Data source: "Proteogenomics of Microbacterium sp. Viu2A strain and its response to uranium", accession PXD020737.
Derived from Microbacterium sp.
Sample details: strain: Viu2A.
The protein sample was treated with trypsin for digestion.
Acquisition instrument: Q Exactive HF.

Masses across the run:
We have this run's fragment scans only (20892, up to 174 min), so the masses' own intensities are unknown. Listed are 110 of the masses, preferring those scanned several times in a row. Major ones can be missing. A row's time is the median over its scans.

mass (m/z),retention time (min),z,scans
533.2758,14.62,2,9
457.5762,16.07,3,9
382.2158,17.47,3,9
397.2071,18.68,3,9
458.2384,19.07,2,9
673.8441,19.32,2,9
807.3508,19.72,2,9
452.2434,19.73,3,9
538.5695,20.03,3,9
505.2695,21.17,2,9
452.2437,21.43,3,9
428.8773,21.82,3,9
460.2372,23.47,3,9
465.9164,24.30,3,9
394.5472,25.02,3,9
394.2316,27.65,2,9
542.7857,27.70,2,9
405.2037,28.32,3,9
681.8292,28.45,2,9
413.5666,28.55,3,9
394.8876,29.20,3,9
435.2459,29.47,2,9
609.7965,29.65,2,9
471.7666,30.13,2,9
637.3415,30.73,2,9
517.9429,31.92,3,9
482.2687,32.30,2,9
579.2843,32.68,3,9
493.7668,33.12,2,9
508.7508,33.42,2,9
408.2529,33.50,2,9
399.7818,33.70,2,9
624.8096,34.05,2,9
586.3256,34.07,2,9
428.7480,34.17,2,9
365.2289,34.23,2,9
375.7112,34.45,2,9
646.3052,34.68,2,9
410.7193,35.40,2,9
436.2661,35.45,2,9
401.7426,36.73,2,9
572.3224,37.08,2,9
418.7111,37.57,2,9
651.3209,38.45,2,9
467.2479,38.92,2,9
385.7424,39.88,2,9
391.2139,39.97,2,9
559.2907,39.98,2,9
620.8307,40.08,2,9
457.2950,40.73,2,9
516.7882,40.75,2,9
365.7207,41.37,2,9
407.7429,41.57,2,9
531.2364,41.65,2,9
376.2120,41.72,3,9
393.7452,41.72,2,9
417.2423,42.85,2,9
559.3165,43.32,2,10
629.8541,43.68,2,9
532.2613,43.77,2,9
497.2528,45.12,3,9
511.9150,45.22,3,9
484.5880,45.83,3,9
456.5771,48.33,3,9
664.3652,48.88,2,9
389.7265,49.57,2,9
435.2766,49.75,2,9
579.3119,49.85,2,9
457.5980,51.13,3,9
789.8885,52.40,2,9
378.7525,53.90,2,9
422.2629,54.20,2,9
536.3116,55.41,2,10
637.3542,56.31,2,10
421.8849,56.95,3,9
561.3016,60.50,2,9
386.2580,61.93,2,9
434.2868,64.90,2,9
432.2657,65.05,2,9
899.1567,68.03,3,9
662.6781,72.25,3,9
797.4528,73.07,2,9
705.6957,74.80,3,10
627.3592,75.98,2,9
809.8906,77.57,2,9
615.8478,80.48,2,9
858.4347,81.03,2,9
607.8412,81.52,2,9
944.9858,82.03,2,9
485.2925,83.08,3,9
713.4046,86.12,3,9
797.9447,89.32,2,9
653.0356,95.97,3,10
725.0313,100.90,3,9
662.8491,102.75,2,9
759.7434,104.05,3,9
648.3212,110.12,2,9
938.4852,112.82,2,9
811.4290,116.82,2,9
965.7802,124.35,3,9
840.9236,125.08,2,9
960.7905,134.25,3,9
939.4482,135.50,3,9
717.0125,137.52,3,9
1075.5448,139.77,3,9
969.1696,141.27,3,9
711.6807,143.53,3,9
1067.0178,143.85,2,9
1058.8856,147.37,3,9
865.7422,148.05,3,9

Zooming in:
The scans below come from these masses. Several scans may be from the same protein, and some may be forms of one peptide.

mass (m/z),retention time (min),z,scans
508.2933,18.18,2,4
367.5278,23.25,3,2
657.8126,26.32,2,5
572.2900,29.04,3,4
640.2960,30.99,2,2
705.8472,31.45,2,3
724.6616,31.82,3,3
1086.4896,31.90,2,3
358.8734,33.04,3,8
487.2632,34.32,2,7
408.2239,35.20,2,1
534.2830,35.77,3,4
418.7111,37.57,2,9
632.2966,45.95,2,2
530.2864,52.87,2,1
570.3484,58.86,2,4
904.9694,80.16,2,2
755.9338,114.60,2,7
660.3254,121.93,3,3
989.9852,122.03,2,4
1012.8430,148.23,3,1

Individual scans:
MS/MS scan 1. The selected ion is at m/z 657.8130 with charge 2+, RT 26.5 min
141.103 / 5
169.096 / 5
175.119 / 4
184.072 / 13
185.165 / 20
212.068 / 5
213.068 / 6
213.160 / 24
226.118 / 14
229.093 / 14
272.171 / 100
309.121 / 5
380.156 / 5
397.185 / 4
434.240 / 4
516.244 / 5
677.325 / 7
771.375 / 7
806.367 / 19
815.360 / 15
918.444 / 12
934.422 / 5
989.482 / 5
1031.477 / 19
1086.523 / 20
Assignments: 272.17 (y2), 1086.52 (y9), 229.09 (b2), 918.44 (y7), 771.38 (y6), 169.10 (int. PA), 212.07 (b2-NH3), 989.48 (y8), 380.16 (b4-NH3), 141.10 (int. PA-CO), 309.12 (b3-NH3), 397.19 (b4), 175.12 (y1)
Ranked matches:
1. NNPAFQQQDPR [0.99]
Protein: Bax inhibitor-1/YccA family protein (PWF71_04670, A0AAJ5VCX9, Microbacterium maritypicum)

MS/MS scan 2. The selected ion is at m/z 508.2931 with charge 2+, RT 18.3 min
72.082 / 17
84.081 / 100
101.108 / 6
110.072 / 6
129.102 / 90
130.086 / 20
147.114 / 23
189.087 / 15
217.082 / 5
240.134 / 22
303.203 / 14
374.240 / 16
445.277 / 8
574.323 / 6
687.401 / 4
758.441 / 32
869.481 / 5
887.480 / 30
Assignments: 84.08 (imm K-NH3), 129.10 (y1-H2O), 758.44 (y8), 887.48 (y9), 147.11 (y1), 240.13 (b2-H2O), 130.09 (y1-NH3), 72.08 (imm V), 374.24 (y4), 303.20 (y3), 445.28 (y5), 574.32 (y6), 101.11 (a1), 869.48 (b9), 687.40 (y7)
Ranked matches:
1. KEALEAAGVK [0.99]
Protein: Succinate--CoA ligase [ADP-forming] subunit alpha (sucD, A0AAJ5VD31, Microbacterium maritypicum)

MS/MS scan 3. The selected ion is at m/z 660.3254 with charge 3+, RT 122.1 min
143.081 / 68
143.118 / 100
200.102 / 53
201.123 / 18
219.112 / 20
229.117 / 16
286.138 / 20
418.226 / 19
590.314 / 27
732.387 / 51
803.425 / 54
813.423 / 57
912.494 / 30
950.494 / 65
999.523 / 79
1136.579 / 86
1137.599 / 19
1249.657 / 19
Assignments: 950.49 (y10), 803.43 (y9), 732.39 (y8), 590.31 (y6), 286.14 (int. LDG), 418.23 (y4)
Ranked matches:
1. VDTDAELDGIFAAATAAAEK [0.90]
Protein: L-glutamate gamma-semialdehyde dehydrogenase (F6W70_01005, A0AAD3ZZ11, Microbacterium maritypicum)

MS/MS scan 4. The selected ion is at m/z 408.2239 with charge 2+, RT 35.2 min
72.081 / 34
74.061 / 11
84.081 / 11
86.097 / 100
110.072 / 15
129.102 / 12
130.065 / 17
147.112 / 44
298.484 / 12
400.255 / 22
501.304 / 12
Assignments: 147.11 (y1), 72.08 (imm V), 400.26 (y4), 129.10 (y1-H2O), 501.30 (y5), 84.08 (imm K-NH3), 74.06 (imm T)
Ranked matches:
1. QWTPGVK [0.99]
Protein: L-glutamate gamma-semialdehyde dehydrogenase (F6W70_01005, A0AAD3ZZ11, Microbacterium maritypicum)

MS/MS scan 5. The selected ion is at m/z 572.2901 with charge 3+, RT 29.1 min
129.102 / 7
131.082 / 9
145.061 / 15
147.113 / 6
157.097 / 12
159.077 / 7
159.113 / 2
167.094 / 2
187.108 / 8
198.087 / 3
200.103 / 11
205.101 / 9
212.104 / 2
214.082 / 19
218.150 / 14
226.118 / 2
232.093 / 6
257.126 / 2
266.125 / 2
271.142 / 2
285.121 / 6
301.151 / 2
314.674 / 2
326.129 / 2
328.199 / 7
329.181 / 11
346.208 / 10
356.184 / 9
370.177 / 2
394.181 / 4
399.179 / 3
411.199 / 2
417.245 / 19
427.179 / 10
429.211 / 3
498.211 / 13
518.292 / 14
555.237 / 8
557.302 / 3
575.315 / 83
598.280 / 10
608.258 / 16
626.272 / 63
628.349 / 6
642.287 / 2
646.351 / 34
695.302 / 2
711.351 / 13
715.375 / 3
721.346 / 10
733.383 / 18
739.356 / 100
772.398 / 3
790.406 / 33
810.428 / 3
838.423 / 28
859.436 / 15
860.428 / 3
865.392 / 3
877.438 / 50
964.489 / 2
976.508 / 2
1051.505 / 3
Assignments: 739.36 (b8), 575.32 (y6), 626.27 (b7), 877.44 (y10), 646.35 (y7), 790.41 (y9), 838.42 (b9), 417.25 (y4), 214.08 (int. SGS-H2O), 733.38 (y8), 608.26 (b7-H2O), 145.06 (int. SG), 218.15 (y2), 518.29 (y5), 498.21 (b5), 329.18 (y3-NH3), 200.10 (int. AQ), 346.21 (y3), 427.18 (b4), 598.28 (a7), 721.35 (b8-H2O), 131.08 (int. SA-CO), 205.10 (a2), 555.24 (b6), 187.11 (int. VS), 159.08 (int. SA), 328.20 (y3-H2O), 129.10 (y1-H2O), 232.09 (int. SGS), 147.11 (y1), 772.40 (y9-H2O), 557.30 (y6-H2O), 810.43 (a9), 715.38 (y8-H2O), 399.18 (a4), 1051.51 (b12-H2O), 976.51 (y11), 326.13 (int. MGH), 159.11 (int. VS-CO), 271.14 (int. AQA), 370.18 (b8 2+), 314.67 (y7-H2O 2+), 266.13 (int. GHA), 301.15 (int. TAQ)
Ranked matches:
1. TMGHAGAIVSGSAGTAQAK [0.99]
Protein: Succinate--CoA ligase [ADP-forming] subunit alpha (sucD, A0AAJ5VD31, Microbacterium maritypicum)

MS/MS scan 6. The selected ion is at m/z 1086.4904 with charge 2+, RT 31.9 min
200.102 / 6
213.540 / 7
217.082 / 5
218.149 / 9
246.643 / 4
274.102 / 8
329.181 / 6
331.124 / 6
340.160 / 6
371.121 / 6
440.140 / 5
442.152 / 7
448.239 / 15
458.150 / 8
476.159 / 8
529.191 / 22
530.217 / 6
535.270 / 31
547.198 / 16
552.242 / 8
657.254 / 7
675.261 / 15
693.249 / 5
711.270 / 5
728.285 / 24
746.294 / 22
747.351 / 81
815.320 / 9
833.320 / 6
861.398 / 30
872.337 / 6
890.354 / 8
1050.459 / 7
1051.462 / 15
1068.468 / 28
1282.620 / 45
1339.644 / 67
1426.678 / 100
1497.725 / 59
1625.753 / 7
Assignments: 1426.68 (y14), 747.35 (y7), 1339.64 (y13), 1497.73 (y15), 1282.62 (y12), 535.27 (y5), 861.40 (y8), 1068.47 (b12-H2O), 728.29 (b8-H2O), 529.19 (b6-H2O), 746.29 (b8), 547.20 (b6), 448.24 (y4), 675.26 (b7), 218.15 (y2), 815.32 (b9-H2O), 458.15 (b5-H2O), 476.16 (b5), 890.35 (b10), 552.24 (int. PQNPD), 274.10 (b3), 657.25 (b7-H2O), 1625.75 (y16), 340.16 (int. PQN), 329.18 (y3-H2O), 872.34 (b10-H2O), 331.12 (int. GSDA), 200.10 (int. AQ), 833.32 (b9), 217.08 (b2)
Ranked matches:
1. SEGSDAQASGPVPQNPDSTEAK [0.99]
Protein: Protein GrpE (grpE, A0AAJ5VAQ6, Microbacterium maritypicum)

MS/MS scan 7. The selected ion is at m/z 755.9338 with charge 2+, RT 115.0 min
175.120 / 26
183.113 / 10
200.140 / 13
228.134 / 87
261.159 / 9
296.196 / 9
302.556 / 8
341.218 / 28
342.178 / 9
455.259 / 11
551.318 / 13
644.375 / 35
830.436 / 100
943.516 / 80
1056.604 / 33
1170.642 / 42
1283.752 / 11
Assignments: 830.44 (y8), 228.13 (b2), 943.52 (y9), 1170.64 (y11), 644.38 (y6), 1056.60 (y10), 341.22 (b3), 175.12 (y1), 551.32 (b5-NH3), 200.14 (a2), 455.26 (b4), 1283.75 (y12), 342.18 (int. NLN)
Ranked matches:
1. LNLNLLGEAVLGER [0.99]
Protein: L-glutamate gamma-semialdehyde dehydrogenase (F6W70_01005, A0AAD3ZZ11, Microbacterium maritypicum)

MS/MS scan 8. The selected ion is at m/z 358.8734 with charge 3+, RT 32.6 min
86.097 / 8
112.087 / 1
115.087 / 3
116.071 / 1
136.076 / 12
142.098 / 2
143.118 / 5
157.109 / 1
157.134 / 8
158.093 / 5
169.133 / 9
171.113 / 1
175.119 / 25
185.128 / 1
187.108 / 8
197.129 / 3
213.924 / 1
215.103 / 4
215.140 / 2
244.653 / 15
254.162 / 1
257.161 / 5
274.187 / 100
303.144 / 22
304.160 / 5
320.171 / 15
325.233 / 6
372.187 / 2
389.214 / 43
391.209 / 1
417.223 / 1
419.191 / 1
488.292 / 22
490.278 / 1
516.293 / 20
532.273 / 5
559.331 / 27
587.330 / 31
Assignments: 274.19 (y2), 389.21 (y3), 587.33 (b5), 559.33 (a5), 175.12 (y1), 303.14 (b2-NH3), 516.29 (b4), 320.17 (b2), 136.08 (imm Y), 169.13 (int. PV-CO), 187.11 (int. VD-CO), 158.09 (y1-NH3), 257.16 (y2-NH3), 143.12 (int. VA-CO), 215.10 (int. VD), 197.13 (int. PV), 372.19 (y3-NH3), 417.22 (b3), 157.11 (y1-H2O), 254.16 (int. RP), 171.11 (int. VA), 112.09 (imm R-NH3)
Ranked matches:
1. YRPVAVDVR [0.99]
Protein: L-glutamate gamma-semialdehyde dehydrogenase (F6W70_01005, A0AAD3ZZ11, Microbacterium maritypicum)

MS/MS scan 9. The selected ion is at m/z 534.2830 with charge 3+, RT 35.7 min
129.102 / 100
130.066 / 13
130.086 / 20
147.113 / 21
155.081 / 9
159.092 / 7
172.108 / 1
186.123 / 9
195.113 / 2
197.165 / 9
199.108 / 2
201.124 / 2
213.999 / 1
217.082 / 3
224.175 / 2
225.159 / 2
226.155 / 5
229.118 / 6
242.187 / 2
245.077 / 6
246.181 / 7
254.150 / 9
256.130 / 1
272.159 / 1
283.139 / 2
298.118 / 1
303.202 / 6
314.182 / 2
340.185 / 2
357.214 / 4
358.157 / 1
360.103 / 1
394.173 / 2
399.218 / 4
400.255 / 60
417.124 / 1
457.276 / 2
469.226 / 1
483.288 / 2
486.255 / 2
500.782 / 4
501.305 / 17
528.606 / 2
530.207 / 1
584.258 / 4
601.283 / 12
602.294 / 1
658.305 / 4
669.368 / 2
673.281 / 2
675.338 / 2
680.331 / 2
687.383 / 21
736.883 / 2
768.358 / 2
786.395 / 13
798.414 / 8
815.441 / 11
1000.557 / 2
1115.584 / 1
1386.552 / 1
Against scan 4, this peptide measures about 785.39 Da heavier. The peaks in common include that scan's y1, y4 and y5.
Assignments: 129.10 (y1-H2O), 400.26 (y4), 687.38 (y6), 147.11 (y1), 130.09 (y1-NH3), 501.31 (y5), 786.40 (b7), 601.28 (b5), 815.44 (y7), 186.12 (int. GK), 254.15 (int. PGV), 155.08 (int. PG), 798.41 (y7-NH3), 246.18 (y2), 159.09 (imm W), 303.20 (y3), 229.12 (int. LD), 245.08 (int. DE), 399.22 (y7-H2O 2+), 658.31 (b6), 584.26 (b5-NH3), 500.78 (y9 2+), 357.21 (b3), 217.08 (int. DE-CO), 224.18 (b2-H2O), 225.16 (b2-NH3), 314.18 (int. GKQ), 669.37 (y6-H2O), 483.29 (y5-H2O), 242.19 (b2), 340.19 (b3-NH3), 201.12 (int. LD-CO), 199.11 (int. TP), 486.26 (b4), 1000.56 (y9), 528.61 (parent-NH3 3+), 680.33 (y12 2+), 1115.58 (y10), 469.23 (b4-NH3), 256.13 (int. TPG), 417.12 (int. DEDG), 360.10 (int. DED)
Ranked matches:
1. KLDEDGKQWTPGVK [0.99]
Protein: L-glutamate gamma-semialdehyde dehydrogenase (F6W70_01005, A0AAD3ZZ11, Microbacterium maritypicum)

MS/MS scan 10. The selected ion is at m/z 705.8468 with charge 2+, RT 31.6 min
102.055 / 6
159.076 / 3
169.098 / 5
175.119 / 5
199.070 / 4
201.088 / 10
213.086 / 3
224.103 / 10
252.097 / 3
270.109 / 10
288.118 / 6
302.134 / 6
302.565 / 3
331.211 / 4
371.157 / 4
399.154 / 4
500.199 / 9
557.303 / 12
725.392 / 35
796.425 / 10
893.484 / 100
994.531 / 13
Assignments: 725.39 (y5), 102.06 (imm E), 175.12 (y1), 213.09 (b2)
Ranked matches:
1. DPDEKTRWAHR [0.35]
2. anything else [0.65]
Protein: Membrane protein (MTE01_14580, A0A4Y3QLE0, Microbacterium testaceum), if the peptide is right

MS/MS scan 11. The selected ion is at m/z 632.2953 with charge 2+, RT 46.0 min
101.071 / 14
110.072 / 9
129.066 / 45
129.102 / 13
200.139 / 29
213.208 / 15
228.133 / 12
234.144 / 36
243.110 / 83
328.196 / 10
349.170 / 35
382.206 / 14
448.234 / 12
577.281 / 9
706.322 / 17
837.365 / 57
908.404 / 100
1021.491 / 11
Assignments: 908.40 (y8), 243.11 (b3), 837.37 (y7), 129.07 (b2), 234.14 (y2), 349.17 (y3), 200.14 (int. NL-CO), 706.32 (y6), 101.07 (a2), 129.10 (y1-H2O), 228.13 (int. NL), 448.23 (y4), 1021.49 (y9), 577.28 (y5)
Ranked matches:
1. GANLAMEEVDSK [0.99]
Protein: L-glutamate gamma-semialdehyde dehydrogenase (F6W70_01005, A0AAD3ZZ11, Microbacterium maritypicum)

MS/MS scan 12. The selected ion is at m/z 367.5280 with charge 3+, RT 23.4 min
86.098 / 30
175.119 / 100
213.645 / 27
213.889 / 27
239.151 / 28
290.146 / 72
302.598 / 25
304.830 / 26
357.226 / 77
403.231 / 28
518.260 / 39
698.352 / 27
Assignments: 175.12 (y1), 357.23 (b3), 290.15 (y2), 518.26 (y4), 86.10 (imm L/I), 403.23 (y3), 239.15 (b2-NH3), 698.35 (b6)
Ranked matches:
1. VRTPEDLDR [0.99]
Protein: 3,4-dihydroxyphenylacetate 2,3-dioxygenase (hpaD, A0ACD4B909, Microbacterium maritypicum)

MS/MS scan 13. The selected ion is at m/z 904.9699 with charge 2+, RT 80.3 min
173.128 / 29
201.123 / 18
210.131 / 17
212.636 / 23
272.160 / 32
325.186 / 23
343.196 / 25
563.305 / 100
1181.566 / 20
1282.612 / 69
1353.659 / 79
Assignments: 563.31 (y5), 1353.66 (y13), 1282.61 (y12), 272.16 (b3), 173.13 (a2), 343.20 (b4), 325.19 (b4-H2O), 1181.57 (y11), 201.12 (b2)
Ranked matches:
1. SLAALATDEAGFVPGPHR [0.90]
Protein: L-glutamate gamma-semialdehyde dehydrogenase (F6W70_01005, A0AAD3ZZ11, Microbacterium maritypicum)

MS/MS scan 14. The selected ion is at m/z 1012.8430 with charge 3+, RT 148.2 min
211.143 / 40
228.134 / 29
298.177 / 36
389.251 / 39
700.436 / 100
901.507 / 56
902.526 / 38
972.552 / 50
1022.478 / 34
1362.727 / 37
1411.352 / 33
Assignments: 700.44 (y6), 901.51 (y8), 972.55 (y9), 389.25 (y3)
Ranked matches:
1. RLEENASPENFMSAVFELASNPTLLTR [0.60]
2. anything else [0.40]
Protein: L-glutamate gamma-semialdehyde dehydrogenase (F6W70_01005, A0AAD3ZZ11, Microbacterium maritypicum), if the peptide is right

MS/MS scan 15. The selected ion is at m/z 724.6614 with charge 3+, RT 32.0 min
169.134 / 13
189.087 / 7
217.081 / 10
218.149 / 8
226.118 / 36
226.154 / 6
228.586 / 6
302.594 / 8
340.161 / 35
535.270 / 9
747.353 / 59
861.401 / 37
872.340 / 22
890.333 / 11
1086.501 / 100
Same neutral mass as scan 6, in a different charge state and at about the same time. Recurring here: that scan's b2, y2, y5 and y7.
Assignments: 1086.50 (y10), 747.35 (y7), 226.12 (int. PQ), 340.16 (int. PQN), 872.34 (b10-H2O), 217.08 (b2), 535.27 (y5), 218.15 (y2), 189.09 (a2)
Ranked matches:
1. SEGSDAQASGPVPQNPDSTEAK [0.90]
Protein: Protein GrpE (grpE, A0AAJ5VAQ6, Microbacterium maritypicum)

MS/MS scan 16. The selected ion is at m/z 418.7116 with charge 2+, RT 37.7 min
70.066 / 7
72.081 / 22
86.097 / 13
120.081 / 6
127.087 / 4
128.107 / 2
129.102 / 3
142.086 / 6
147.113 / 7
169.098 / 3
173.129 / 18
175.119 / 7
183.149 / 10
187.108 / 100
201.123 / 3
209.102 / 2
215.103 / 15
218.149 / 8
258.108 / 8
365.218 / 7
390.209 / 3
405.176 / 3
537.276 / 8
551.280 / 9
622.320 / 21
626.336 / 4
Assignments: 187.11 (a2), 72.08 (imm V), 622.32 (y6), 215.10 (b2), 551.28 (y5), 258.11 (int. AGE), 218.15 (y2), 147.11 (y1), 365.22 (y3), 120.08 (imm F), 129.10 (y1-H2O), 201.12 (y2-NH3), 405.18 (int. AGEF)
Ranked matches:
1. DVAGEFAK [0.99]
Protein: NAD-dependent succinate-semialdehyde dehydrogenase (NMQ05_14295, A0ACD4B3R4, Microbacterium maritypicum)

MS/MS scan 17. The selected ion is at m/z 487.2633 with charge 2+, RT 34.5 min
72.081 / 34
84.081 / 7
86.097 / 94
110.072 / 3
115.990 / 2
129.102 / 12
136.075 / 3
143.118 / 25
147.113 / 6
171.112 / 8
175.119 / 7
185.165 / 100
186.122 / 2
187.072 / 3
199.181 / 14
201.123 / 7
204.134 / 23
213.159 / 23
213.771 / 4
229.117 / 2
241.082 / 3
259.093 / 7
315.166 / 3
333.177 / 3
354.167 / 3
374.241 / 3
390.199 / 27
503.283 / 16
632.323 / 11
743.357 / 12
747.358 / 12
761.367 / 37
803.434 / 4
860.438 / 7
Assignments: 185.17 (a2), 86.10 (imm L/I), 761.37 (y7), 72.08 (imm V), 390.20 (y4), 143.12 (int. IG-CO), 213.16 (b2), 204.13 (y2), 503.28 (y5), 743.36 (y7-H2O), 129.10 (y1-H2O), 632.32 (y6), 171.11 (int. IG), 860.44 (y8), 259.09 (int. EE), 84.08 (imm K-NH3), 201.12 (int. VE-CO), 147.11 (y1), 333.18 (y3), 315.17 (y3-H2O), 187.07 (int. GE), 241.08 (int. EE-H2O), 186.12 (y2-H2O), 229.12 (int. VE)
Ranked matches:
1. LVEEIGEGK [0.99]
Protein: Type 1 glutamine amidotransferase (NMQ05_13820, A0ACD4B430, Microbacterium maritypicum)

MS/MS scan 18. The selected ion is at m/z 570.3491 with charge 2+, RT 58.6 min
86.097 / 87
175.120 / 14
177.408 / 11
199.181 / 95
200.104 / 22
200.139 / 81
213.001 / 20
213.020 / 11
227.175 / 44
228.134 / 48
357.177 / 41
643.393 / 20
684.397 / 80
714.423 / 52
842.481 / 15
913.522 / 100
Assignments: 913.52 (y9), 199.18 (a2), 86.10 (imm L/I), 714.42 (y7), 227.18 (b2), 200.10 (int. AQ), 643.39 (y6), 842.48 (y8), 175.12 (y1)
Ranked matches:
1. LIAQAAQGVLR [0.99]
Protein: NAD-dependent succinate-semialdehyde dehydrogenase (NMQ05_14295, A0ACD4B3R4, Microbacterium maritypicum)

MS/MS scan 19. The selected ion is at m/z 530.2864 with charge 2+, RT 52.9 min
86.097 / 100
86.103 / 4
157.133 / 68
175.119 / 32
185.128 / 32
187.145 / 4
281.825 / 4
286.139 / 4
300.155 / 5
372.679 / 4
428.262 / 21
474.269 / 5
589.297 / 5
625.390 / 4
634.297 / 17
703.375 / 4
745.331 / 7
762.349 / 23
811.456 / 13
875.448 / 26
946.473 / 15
Assignments: 86.10 (imm L/I), 157.13 (a2), 175.12 (y1), 185.13 (b2), 875.45 (y7), 762.35 (y6), 634.30 (y5), 946.47 (y8), 745.33 (y6-NH3), 474.27 (y4), 300.16 (int. AID), 372.68 (y6-H2O 2+)
Ranked matches:
1. LAIQC[Carbamidomethyl]AIDR [0.99]
Protein: ABC transporter substrate-binding protein (MLI01_30340, A0A4Y4BBE4, Microbacterium maritypicum)

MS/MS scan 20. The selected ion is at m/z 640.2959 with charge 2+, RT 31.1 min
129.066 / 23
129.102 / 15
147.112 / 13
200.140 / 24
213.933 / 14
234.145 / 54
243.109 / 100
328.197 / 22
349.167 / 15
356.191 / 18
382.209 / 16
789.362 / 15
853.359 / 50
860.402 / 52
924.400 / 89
Compared with scan 11, this peptide measures about 16.00 Da heavier. Shared peaks include that scan's b2, b3, y2 and y3. Shifted by that mass: scan 11's y7 to 853.36, y8 to 924.40.
Assignments: 243.11 (b3), 924.40 (y8), 234.15 (y2), 860.40 (y8-CH4SO), 853.36 (y7), 129.07 (b2), 328.20 (a4), 356.19 (b4), 129.10 (y1-H2O), 789.36 (y7-CH4SO), 349.17 (y3), 147.11 (y1)
Ranked matches:
1. GANLAM[Oxidation]EEVDSK [0.99]
Protein: L-glutamate gamma-semialdehyde dehydrogenase (F6W70_01005, A0AAD3ZZ11, Microbacterium maritypicum)

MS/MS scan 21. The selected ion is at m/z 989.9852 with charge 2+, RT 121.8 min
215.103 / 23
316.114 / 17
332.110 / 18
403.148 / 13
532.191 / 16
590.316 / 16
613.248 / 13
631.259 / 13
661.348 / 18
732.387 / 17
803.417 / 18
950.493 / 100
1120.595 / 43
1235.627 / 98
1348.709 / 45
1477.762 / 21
Same neutral mass as scan 3, at another charge and at about the same time. The peaks in common include scan 3's y6, y8, y9 and y10.
Assignments: 950.49 (y10), 1235.63 (y13), 1348.71 (y14), 1120.60 (y12), 215.10 (b2), 1477.76 (y15), 803.42 (y9), 661.35 (y7), 332.11 (int. DTD), 732.39 (y8), 316.11 (int. DAE), 590.32 (y6), 403.15 (int. DTDA), 631.26 (b6), 613.25 (b6-H2O)
Ranked matches:
1. VDTDAELDGIFAAATAAAEK [0.99]
Protein: L-glutamate gamma-semialdehyde dehydrogenase (F6W70_01005, A0AAD3ZZ11, Microbacterium maritypicum)

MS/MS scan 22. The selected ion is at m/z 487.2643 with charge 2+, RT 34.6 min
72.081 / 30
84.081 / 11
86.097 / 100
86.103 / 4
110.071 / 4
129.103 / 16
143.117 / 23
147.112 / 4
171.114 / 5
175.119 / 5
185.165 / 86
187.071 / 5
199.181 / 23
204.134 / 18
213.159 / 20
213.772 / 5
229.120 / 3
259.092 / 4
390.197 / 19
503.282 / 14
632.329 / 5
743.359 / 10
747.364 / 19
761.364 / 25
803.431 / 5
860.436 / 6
Same precursor as scan 17 and at about the same time. Recurring here: that scan's b2, y1, y2, y4, y5, y6, y7 and y8.
Assignments: 86.10 (imm L/I), 185.17 (a2), 72.08 (imm V), 761.36 (y7), 143.12 (int. IG-CO), 213.16 (b2), 390.20 (y4), 204.13 (y2), 129.10 (y1-H2O), 503.28 (y5), 84.08 (imm K-NH3), 743.36 (y7-H2O), 860.44 (y8), 632.33 (y6), 187.07 (int. GE), 171.11 (int. IG), 147.11 (y1), 259.09 (int. EE), 229.12 (int. VE)
Ranked matches:
1. LVEEIGEGK [0.99]
Protein: Type 1 glutamine amidotransferase (NMQ05_13820, A0ACD4B430, Microbacterium maritypicum)

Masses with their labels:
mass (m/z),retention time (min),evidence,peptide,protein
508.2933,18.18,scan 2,KEALEAAGVK,sucD
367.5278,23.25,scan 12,VRTPEDLDR,hpaD
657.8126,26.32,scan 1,NNPAFQQQDPR,Bax inhibitor-1/YccA family protein (A0AAJ5VCX9)
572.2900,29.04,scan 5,TMGHAGAIVSGSAGTAQAK,sucD
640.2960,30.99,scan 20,GANLAM[Oxidation]EEVDSK,L-glutamate gamma-semialdehyde dehydrogenase (A0AAD3ZZ11)
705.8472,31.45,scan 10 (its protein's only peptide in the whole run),DPDEKTRWAHR (only a guess),"Membrane protein (A0A4Y3QLE0), if the peptide is right (rests on one peptide)"
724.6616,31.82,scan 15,SEGSDAQASGPVPQNPDSTEAK,grpE
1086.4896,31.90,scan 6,SEGSDAQASGPVPQNPDSTEAK,grpE
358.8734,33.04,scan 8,YRPVAVDVR,L-glutamate gamma-semialdehyde dehydrogenase (A0AAD3ZZ11)
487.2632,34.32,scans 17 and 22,LVEEIGEGK,Type 1 glutamine amidotransferase (A0ACD4B430)
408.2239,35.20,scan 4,QWTPGVK,L-glutamate gamma-semialdehyde dehydrogenase (A0AAD3ZZ11)
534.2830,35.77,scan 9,KLDEDGKQWTPGVK,L-glutamate gamma-semialdehyde dehydrogenase (A0AAD3ZZ11)
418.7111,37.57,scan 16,DVAGEFAK,NAD-dependent succinate-semialdehyde dehydrogenase (A0ACD4B3R4)
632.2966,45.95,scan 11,GANLAMEEVDSK,L-glutamate gamma-semialdehyde dehydrogenase (A0AAD3ZZ11)
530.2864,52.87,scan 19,LAIQC[Carbamidomethyl]AIDR,ABC transporter substrate-binding protein (A0A4Y4BBE4)
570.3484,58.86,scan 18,LIAQAAQGVLR,NAD-dependent succinate-semialdehyde dehydrogenase (A0ACD4B3R4)
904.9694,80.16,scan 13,SLAALATDEAGFVPGPHR,L-glutamate gamma-semialdehyde dehydrogenase (A0AAD3ZZ11)
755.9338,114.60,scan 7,LNLNLLGEAVLGER,L-glutamate gamma-semialdehyde dehydrogenase (A0AAD3ZZ11)
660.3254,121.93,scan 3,VDTDAELDGIFAAATAAAEK,L-glutamate gamma-semialdehyde dehydrogenase (A0AAD3ZZ11)
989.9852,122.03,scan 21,VDTDAELDGIFAAATAAAEK,L-glutamate gamma-semialdehyde dehydrogenase (A0AAD3ZZ11)
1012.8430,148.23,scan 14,RLEENASPENFMSAVFELASNPTLLTR (uncertain),"L-glutamate gamma-semialdehyde dehydrogenase (A0AAD3ZZ11), if the peptide is right"

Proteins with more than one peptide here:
- Scans 2 and 5: 2 peptides of Succinate--CoA ligase [ADP-forming] subunit alpha (sucD, A0AAJ5VD31, Microbacterium maritypicum). These scans cover residues 253-281 of its 300 residues.
- Scans 3, 4, 7, 8, 9, 11, 13, 20 and 21: 7 peptides of L-glutamate gamma-semialdehyde dehydrogenase (F6W70_01005, A0AAD3ZZ11, Microbacterium maritypicum). These scans cover residues 142-155, 293-304, 452-469, 524-543, 828-841 and 1018-1026 of its 1156 residues. Scan 14 may belong here too.
- Scans 16 and 18: 2 peptides of NAD-dependent succinate-semialdehyde dehydrogenase (NMQ05_14295, A0ACD4B3R4, Microbacterium maritypicum). These scans cover residues 246-256 and 305-312 of its 488 residues.